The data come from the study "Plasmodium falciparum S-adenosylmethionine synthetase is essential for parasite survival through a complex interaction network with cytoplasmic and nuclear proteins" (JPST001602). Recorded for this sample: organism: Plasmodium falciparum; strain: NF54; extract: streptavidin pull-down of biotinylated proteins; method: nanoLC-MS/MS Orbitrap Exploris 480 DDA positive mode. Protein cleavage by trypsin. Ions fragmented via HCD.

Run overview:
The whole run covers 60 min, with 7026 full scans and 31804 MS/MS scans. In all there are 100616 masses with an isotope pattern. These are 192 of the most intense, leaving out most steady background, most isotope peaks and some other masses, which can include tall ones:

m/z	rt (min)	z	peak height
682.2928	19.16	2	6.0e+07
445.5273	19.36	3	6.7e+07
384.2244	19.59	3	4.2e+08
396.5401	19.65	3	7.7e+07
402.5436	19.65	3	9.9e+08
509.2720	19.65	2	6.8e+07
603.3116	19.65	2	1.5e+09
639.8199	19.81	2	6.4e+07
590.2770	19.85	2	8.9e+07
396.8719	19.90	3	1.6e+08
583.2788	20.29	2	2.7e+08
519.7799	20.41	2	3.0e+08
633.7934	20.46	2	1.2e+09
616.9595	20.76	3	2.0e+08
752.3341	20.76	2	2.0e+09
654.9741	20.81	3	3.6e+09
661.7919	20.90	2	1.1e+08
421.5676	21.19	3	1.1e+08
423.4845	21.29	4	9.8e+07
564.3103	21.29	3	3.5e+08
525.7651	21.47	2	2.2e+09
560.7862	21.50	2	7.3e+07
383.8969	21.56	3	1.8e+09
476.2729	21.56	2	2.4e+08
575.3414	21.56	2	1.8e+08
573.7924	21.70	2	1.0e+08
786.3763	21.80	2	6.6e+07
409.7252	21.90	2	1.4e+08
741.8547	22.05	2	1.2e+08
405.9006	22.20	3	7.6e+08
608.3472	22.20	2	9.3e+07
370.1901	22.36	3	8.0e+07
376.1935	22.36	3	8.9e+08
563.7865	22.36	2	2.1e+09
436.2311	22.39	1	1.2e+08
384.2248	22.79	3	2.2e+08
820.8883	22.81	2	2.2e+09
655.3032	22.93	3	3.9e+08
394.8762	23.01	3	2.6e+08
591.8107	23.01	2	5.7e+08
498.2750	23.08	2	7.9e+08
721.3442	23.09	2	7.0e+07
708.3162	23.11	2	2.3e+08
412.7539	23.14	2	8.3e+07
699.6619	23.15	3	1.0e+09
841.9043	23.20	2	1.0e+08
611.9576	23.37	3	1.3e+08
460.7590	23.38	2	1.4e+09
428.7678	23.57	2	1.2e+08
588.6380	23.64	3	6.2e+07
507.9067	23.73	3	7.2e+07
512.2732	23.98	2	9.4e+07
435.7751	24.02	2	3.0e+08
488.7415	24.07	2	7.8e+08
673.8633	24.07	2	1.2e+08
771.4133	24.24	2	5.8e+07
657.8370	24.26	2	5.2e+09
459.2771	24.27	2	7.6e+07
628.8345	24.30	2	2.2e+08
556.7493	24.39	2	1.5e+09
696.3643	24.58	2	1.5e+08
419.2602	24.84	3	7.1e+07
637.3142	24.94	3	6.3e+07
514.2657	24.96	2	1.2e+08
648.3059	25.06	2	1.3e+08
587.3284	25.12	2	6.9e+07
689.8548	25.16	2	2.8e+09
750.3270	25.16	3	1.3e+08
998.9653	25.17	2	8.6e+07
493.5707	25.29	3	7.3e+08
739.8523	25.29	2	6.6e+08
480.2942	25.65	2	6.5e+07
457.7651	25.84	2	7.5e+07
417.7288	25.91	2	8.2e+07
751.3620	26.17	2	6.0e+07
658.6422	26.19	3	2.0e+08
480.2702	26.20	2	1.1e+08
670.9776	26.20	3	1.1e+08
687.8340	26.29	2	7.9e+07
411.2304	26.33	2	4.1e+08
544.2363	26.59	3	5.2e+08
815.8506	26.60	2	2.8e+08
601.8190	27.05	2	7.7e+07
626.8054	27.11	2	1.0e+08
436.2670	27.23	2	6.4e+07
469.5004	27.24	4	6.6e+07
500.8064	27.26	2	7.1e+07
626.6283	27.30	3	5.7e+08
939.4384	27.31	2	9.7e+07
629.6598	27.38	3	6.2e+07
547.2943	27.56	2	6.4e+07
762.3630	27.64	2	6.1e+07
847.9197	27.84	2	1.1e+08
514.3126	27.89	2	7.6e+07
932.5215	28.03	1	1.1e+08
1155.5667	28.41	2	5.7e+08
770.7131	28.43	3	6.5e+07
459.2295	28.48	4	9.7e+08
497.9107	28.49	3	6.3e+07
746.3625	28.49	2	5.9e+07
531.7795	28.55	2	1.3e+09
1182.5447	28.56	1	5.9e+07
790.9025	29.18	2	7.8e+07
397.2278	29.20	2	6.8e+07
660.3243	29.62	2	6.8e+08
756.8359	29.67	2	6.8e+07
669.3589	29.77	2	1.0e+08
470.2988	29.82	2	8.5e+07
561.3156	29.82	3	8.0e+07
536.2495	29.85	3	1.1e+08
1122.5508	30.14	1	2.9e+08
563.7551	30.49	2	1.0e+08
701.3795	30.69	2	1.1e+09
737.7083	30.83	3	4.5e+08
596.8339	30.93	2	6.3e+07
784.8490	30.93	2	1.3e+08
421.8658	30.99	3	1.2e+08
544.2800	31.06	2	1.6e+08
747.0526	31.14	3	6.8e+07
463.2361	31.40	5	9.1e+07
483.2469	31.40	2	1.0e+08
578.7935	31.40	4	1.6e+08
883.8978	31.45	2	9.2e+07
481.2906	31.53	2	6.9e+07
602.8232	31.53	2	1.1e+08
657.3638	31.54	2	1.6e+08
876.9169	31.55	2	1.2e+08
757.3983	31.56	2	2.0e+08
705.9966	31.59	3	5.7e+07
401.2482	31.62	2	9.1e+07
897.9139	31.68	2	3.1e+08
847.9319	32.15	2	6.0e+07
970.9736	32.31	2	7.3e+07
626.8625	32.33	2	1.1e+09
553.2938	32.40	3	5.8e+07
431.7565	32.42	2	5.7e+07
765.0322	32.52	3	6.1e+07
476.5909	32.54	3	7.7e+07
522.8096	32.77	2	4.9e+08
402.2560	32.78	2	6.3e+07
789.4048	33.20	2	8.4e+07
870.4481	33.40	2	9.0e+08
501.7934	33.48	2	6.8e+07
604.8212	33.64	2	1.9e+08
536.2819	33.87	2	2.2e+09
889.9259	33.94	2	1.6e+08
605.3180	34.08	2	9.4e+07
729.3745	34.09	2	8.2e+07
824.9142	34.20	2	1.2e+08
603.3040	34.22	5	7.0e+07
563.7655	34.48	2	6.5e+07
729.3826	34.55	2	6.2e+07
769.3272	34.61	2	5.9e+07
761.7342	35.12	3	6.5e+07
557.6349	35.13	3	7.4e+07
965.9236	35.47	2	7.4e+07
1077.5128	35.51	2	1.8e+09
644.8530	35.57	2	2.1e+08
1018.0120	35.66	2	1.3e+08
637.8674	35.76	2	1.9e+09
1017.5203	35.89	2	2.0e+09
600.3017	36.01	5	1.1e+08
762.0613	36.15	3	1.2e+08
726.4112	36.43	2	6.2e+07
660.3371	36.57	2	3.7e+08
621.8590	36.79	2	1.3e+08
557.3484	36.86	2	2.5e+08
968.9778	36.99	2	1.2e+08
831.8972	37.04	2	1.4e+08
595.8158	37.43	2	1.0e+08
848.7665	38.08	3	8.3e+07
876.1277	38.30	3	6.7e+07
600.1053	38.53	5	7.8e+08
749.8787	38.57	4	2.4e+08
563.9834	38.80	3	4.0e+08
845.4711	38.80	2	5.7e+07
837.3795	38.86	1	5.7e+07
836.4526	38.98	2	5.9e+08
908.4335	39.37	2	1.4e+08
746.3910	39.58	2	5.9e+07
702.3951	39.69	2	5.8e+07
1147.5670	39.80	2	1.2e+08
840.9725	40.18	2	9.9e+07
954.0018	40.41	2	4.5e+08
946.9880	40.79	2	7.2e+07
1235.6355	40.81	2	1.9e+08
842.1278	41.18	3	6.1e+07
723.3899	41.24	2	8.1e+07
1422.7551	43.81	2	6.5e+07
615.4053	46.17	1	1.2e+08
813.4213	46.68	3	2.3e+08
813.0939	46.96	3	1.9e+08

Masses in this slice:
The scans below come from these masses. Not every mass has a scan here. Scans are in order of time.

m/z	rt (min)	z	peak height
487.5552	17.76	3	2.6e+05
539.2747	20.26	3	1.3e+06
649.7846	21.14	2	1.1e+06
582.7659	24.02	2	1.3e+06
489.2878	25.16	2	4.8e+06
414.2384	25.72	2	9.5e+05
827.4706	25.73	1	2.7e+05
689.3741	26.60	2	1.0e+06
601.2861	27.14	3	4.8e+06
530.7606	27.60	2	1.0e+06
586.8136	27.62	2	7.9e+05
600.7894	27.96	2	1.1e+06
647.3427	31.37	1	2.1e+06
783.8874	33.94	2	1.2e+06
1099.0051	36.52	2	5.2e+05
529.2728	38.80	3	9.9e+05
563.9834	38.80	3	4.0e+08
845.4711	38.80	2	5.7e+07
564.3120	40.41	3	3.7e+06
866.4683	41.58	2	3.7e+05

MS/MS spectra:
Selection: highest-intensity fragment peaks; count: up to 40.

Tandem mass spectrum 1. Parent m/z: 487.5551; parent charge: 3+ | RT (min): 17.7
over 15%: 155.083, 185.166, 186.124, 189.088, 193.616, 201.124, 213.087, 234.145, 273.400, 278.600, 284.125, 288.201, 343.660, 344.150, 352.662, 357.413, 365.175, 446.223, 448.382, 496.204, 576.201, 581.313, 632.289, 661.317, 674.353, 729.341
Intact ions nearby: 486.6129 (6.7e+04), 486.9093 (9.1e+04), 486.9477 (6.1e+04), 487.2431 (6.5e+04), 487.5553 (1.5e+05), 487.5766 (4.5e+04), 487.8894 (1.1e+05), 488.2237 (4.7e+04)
Possible sequences:
* YGC[Carbamidomethyl]HTLPGEPDSK: 90%
Annotated peaks: 234.145: y2; 284.125: int. PGE; 365.175: y7^2; 446.223: y4; 496.204: int. PGEPD; 632.289: y6; 729.341: y7

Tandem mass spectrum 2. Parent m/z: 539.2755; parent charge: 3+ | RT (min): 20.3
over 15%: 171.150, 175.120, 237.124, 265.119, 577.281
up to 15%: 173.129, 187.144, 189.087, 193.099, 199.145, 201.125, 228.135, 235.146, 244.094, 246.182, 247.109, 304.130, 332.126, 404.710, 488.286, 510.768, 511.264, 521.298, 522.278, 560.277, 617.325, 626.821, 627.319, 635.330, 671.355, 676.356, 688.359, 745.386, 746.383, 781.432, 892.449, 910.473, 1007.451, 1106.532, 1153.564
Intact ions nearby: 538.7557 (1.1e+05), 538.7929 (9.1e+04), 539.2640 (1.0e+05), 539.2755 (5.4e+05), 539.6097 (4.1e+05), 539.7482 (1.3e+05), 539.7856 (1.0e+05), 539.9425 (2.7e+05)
Possible sequences:
* TYVVDQEGNHNLVK: 90%
Annotated peaks: 171.150: int. VV-CO; 199.145: int. VV; 228.135: int. NL; 237.124: a2; 244.094: int. DQ; 246.182: y2; 247.109: b2-H2O; 265.119: b2; 510.768: y9-H2O^2; 511.264: y9-NH3^2; 560.277: b5-H2O; 577.281: y10^2; 626.821: y11^2; 627.319: y11^2 13C; 676.356: y12^2; 781.432: y7; 910.473: y8; 1153.564: y10

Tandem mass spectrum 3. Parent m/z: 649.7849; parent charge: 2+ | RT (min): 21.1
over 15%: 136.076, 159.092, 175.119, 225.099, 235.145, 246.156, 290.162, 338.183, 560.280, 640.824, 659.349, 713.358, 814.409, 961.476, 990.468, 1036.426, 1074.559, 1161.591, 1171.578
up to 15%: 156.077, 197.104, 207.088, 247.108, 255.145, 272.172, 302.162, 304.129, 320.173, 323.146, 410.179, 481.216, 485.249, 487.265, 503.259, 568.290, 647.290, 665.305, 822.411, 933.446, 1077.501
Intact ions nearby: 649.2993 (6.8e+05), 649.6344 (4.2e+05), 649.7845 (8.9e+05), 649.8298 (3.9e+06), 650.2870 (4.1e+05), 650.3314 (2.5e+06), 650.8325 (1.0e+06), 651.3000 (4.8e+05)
Possible sequences:
* YVDDENMIDGK: 60%
Annotated peaks: 136.076: immonium Y; 235.145: a2; 1036.426: y9

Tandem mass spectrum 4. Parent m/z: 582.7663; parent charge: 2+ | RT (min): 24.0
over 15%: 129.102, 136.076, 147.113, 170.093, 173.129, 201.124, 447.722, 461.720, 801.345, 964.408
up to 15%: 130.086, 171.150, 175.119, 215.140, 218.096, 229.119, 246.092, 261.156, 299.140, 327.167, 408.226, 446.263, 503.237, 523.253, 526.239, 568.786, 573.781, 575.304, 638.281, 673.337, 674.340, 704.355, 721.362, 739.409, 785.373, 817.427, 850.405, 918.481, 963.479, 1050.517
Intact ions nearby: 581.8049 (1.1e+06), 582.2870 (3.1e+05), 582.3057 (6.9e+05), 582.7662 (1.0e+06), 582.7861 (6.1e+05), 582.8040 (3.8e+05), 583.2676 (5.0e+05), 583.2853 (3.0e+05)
Possible sequences:
* SIYYDDFNK: 99%
Annotated peaks: 129.102: y1-H2O; 130.086: y1-NH3; 136.076: immonium Y; 147.113: y1; 173.129: a2; 201.124: b2; 261.156: y2; 408.226: y3; 523.253: y4; 638.281: y5; 801.345: y6; 964.408: y7

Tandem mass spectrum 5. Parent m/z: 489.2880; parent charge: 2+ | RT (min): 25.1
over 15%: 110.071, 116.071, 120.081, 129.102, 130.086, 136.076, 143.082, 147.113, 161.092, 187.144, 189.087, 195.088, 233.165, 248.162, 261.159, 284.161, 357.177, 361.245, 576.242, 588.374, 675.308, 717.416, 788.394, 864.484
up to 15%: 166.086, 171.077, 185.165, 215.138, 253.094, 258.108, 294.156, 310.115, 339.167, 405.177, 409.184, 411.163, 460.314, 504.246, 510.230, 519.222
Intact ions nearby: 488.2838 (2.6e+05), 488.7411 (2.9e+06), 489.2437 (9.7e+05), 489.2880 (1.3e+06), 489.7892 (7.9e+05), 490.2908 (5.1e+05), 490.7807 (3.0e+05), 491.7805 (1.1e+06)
Possible sequences:
* IFEQVITK: 99%
Annotated peaks: 120.081: immonium F; 129.102: y1-H2O; 130.086: y1-NH3; 147.113: y1; 187.144: int. IT-CO; 215.138: int. IT; 233.165: a2; 248.162: y2; 258.108: int. EQ; 261.159: b2; 339.167: int. EQV-H2O; 357.177: int. EQV; 361.245: y3; 405.177: int. FEQ; 460.314: y4; 504.246: int. FEQV; 588.374: y5; 717.416: y6; 864.484: y7

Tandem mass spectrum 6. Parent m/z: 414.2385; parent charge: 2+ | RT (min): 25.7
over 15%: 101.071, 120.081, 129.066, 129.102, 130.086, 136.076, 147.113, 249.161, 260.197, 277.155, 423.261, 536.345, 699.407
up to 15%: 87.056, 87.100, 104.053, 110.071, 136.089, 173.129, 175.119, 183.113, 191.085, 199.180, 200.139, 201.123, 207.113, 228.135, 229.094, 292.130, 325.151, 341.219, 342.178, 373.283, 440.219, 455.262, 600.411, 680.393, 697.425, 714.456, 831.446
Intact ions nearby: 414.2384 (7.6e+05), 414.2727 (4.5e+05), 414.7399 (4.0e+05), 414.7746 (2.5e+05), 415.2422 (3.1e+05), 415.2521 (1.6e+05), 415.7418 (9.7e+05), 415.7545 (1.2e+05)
Possible sequences:
* GAYLYLK: 95%
Annotated peaks: 101.071: a2; 129.066: b2; 129.102: y1-H2O; 130.086: y1-NH3; 136.076: immonium Y; 147.113: y1; 249.161: int. YL-CO; 260.197: y2; 277.155: int. YL; 292.130: b3; 423.261: y3; 440.219: int. YLY; 536.345: y4; 699.407: y5

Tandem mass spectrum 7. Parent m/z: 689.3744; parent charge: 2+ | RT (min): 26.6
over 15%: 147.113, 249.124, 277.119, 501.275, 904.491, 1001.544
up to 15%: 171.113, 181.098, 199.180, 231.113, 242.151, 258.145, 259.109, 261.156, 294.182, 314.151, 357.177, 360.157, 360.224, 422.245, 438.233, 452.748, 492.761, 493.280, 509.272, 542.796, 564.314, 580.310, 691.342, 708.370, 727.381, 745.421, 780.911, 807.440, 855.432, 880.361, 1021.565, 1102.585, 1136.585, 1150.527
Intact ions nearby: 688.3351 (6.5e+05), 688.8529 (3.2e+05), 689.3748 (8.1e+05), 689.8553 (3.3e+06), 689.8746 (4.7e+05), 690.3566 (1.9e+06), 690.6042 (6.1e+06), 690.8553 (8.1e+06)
Possible sequences:
* LQDYLNTAVVNK: 90%
Annotated peaks: 147.113: y1; 242.151: b2; 261.156: y2; 357.177: b3; 360.224: y3; 745.421: y7; 1021.565: y9
Likely interfering peptide: EFTPPVQAAYQK [z=2] - 277.119: b2; 438.233: y3; 509.272: y4; 580.310: y5; 708.370: y6; 807.440: y7; 904.491: y8; 1001.544: y9; 1102.585: y10

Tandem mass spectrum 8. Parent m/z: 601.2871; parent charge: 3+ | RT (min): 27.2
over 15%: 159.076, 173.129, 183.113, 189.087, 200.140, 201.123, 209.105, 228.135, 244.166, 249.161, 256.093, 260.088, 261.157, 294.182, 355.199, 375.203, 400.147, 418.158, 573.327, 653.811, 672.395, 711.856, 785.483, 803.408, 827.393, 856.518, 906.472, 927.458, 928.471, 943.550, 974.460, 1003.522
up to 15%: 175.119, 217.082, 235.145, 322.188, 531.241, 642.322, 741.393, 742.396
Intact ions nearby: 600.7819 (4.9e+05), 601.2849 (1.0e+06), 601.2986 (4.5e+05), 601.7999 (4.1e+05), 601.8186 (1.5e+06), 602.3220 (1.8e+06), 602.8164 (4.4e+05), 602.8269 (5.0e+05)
Possible sequences:
* DTYVQSNHFISSEFK: 60%
Annotated peaks: 189.087: a2; 217.082: b2; 294.182: y2; 653.811: y11-NH3^2; 711.856: y12^2

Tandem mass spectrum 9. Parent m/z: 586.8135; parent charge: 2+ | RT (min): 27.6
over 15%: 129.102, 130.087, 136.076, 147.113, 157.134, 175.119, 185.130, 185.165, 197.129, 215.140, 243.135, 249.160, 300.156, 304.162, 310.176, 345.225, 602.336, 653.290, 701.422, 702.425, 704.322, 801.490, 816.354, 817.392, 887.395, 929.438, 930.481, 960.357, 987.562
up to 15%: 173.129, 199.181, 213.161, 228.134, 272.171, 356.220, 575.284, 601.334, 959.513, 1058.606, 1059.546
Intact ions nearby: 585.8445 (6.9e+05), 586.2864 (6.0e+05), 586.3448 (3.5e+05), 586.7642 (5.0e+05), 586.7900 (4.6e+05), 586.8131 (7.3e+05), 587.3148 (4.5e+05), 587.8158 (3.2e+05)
Possible sequences:
* IEIIEDDGIR: 99%
Annotated peaks: 175.119: y1; 215.140: a2; 243.135: b2; 345.225: y3; 356.220: b3; 575.284: y5; 704.322: y6; 817.392: y7; 930.481: y8; 1059.546: y9

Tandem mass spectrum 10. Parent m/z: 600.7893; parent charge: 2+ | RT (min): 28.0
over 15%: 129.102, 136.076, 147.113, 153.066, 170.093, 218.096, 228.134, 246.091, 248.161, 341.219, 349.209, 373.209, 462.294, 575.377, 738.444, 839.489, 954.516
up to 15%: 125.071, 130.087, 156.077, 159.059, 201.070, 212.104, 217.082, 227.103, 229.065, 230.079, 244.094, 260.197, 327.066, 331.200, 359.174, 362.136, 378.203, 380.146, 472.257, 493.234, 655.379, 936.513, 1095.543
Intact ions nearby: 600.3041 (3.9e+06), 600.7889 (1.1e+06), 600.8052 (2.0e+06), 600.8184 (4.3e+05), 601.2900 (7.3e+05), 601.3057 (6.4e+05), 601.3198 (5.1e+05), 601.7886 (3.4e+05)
Possible sequences: no peptide assigned
Some peaks fit a peptide that may have been co-isolated: NMDTYLLTTK [z=2] - 147.113: y1; 246.091: b2; 248.161: y2; 349.209: y3; 462.294: y4; 575.377: y5; 738.444: y6; 839.489: y7; 954.516: y8

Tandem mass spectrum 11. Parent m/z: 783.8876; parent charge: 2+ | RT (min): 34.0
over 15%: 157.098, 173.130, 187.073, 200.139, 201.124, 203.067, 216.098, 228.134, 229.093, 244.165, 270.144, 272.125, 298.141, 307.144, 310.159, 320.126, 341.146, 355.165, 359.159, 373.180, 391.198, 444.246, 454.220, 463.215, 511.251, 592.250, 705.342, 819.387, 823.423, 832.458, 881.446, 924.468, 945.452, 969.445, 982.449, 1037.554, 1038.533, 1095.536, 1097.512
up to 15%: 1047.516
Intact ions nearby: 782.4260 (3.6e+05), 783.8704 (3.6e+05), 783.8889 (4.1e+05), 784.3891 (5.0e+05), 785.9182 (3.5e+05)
Possible sequences:
* GVDSIIYNIENDSK: 99%
Annotated peaks: 157.098: b2; 272.125: b3; 341.146: b4-H2O; 359.159: b4; 391.198: int. IYN; 463.215: y4; 592.250: y5; 705.342: y6; 819.387: y7; 982.449: y8; 1095.536: y9

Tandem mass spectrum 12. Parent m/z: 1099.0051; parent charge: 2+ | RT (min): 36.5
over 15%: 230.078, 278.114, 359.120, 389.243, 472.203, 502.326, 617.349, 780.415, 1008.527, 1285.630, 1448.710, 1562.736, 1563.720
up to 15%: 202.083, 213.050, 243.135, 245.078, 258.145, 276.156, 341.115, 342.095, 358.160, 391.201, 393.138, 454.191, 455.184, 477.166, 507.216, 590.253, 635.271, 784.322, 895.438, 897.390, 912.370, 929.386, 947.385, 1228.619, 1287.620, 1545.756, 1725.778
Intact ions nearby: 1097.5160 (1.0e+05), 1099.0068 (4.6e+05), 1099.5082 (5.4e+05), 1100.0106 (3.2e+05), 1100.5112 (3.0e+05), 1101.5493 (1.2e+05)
Possible sequences:
* NDELYNYGGYLDYDIIEK: 99%
Annotated peaks: 202.083: a2; 213.050: b2-NH3; 230.078: b2; 243.135: int. EL; 245.078: int. DE; 258.145: y2-H2O; 276.156: y2; 278.114: int. YN; 341.115: b3-H2O; 342.095: b3-NH3; 358.160: int. DEL; 359.120: b3; 389.243: y3; 391.201: int. LYN; 454.191: b4-H2O; 455.184: b4-NH3; 472.203: b4; 502.326: y4; 617.349: y5; 635.271: b5; 780.415: y6; 895.438: y7; 912.370: b7; 1008.527: y8; 1228.619: y10; 1285.630: y11; 1448.710: y12; 1562.736: y13; 1725.778: y14

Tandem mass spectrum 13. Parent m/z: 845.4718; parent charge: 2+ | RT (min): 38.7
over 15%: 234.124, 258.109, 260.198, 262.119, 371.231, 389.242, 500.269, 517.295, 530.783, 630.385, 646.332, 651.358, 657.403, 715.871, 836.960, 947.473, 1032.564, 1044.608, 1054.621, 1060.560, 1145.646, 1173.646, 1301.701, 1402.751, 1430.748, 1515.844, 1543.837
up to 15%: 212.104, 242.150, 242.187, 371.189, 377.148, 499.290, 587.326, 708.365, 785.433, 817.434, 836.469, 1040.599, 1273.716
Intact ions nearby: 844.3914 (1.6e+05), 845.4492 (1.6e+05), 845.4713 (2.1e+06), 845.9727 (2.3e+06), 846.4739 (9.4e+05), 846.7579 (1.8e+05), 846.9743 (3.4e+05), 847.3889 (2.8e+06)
Possible sequences:
* NFDLRPGFIIQELK: 99%
Annotated peaks: 234.124: a2; 242.150: int. IQ; 242.187: y2-H2O; 258.109: int. QE; 260.198: y2; 262.119: b2; 371.231: y3-H2O; 377.148: b3; 389.242: y3; 499.290: y4-H2O; 500.269: y4-NH3; 517.295: y4; 530.783: b9^2; 587.326: b10^2; 630.385: y5; 646.332: b5; 651.358: b11^2; 657.403: y11^2; 715.871: b12^2; 836.469: prec-H2O^2; 836.960: prec-NH3^2; 947.473: b8; 1032.564: a9; 1044.608: y9; 1060.560: b9; 1145.646: a10; 1173.646: b10; 1273.716: a11; 1301.701: b11; 1402.751: a12; 1430.748: b12; 1515.844: a13; 1543.837: b13

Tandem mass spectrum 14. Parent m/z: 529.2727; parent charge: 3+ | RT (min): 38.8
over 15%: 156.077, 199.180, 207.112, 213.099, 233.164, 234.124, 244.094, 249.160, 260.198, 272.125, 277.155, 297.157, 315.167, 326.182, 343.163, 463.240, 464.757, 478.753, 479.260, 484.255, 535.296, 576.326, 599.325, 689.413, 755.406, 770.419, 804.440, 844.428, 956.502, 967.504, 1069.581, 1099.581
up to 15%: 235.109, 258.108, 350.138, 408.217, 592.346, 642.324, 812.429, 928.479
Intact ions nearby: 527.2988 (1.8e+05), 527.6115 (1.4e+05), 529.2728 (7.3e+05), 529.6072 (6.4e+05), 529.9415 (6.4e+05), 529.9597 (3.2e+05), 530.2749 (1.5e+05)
Possible sequences:
* IYADGVYDLLHLGH: 99%
Annotated peaks: 156.077: y1; 213.099: y2; 244.094: int. ADG; 249.160: a2; 272.125: int. DGV; 277.155: b2; 326.182: y3; 343.163: int. ADGV; 350.138: int. YAD; 463.240: y4; 479.260: int. DLLH; 484.255: y8^2; 576.326: y5; 689.413: y6; 804.440: y7; 967.504: y8

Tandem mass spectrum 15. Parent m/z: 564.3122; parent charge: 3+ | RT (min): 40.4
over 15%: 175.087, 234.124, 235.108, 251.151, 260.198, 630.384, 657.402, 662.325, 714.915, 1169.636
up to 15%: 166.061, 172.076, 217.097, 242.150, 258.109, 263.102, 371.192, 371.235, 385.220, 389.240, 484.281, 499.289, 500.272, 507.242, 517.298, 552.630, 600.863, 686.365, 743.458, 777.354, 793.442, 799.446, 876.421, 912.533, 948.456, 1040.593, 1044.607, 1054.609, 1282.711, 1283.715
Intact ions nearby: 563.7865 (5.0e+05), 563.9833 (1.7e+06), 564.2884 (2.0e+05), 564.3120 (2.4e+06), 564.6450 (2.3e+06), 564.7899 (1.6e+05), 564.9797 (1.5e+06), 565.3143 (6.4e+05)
Against scan 13, this peptide measures about 0.99 Da heavier. The peaks in common include scan 13's y2, y3, y4, y5, y9 and y11^2. Moved by the same mass: that scan's b2 to 263.102, b8 to 948.456.
Possible sequences:
* N[Deamidated]FDLRPGFIIQELK: 98%
Annotated peaks: 235.108: a2; 242.150: int. IQ; 258.109: int. QE; 260.198: y2; 263.102: b2; 371.192: int. IQE; 371.235: y3-H2O; 385.220: int. DLR; 389.240: y3; 484.281: int. IIQE; 499.289: y4-H2O; 500.272: y4-NH3; 517.298: y4; 600.863: y10^2; 630.384: y5; 657.402: y11^2; 714.915: y12^2; 743.458: y6; 948.456: b8; 1044.607: y9

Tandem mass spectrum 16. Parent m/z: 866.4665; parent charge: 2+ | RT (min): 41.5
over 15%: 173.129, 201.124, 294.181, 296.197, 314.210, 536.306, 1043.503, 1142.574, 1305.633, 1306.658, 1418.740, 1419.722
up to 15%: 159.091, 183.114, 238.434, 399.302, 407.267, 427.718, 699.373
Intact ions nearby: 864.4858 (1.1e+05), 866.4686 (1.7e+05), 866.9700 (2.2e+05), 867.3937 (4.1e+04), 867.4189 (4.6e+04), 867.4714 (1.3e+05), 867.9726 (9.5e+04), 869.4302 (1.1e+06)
Possible sequences:
* LSLLYVSEQYELFK: 99%
Annotated peaks: 173.129: a2; 183.114: b2-H2O; 201.124: b2; 294.181: y2; 296.197: b3-H2O; 314.210: b3; 407.267: y3; 536.306: y4; 699.373: y5; 1043.503: y8; 1142.574: y9; 1305.633: y10; 1418.740: y11

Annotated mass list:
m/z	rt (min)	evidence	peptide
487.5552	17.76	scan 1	YGC[Carbamidomethyl]HTLPGEPDSK
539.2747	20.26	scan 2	TYVVDQEGNHNLVK
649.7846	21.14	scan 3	YVDDENMIDGK (uncertain)
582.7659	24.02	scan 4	SIYYDDFNK
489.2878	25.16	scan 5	IFEQVITK
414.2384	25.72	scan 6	GAYLYLK
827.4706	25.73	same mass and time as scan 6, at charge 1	GAYLYLK
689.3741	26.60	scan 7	LQDYLNTAVVNK
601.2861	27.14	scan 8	DTYVQSNHFISSEFK (uncertain)
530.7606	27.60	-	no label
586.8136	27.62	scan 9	IEIIEDDGIR
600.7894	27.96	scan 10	no label
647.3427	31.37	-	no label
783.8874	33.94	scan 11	GVDSIIYNIENDSK
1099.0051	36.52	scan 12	NDELYNYGGYLDYDIIEK
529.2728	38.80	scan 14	IYADGVYDLLHLGH
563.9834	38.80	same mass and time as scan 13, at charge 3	NFDLRPGFIIQELK
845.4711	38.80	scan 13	NFDLRPGFIIQELK
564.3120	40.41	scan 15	N[Deamidated]FDLRPGFIIQELK
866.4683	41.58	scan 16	LSLLYVSEQYELFK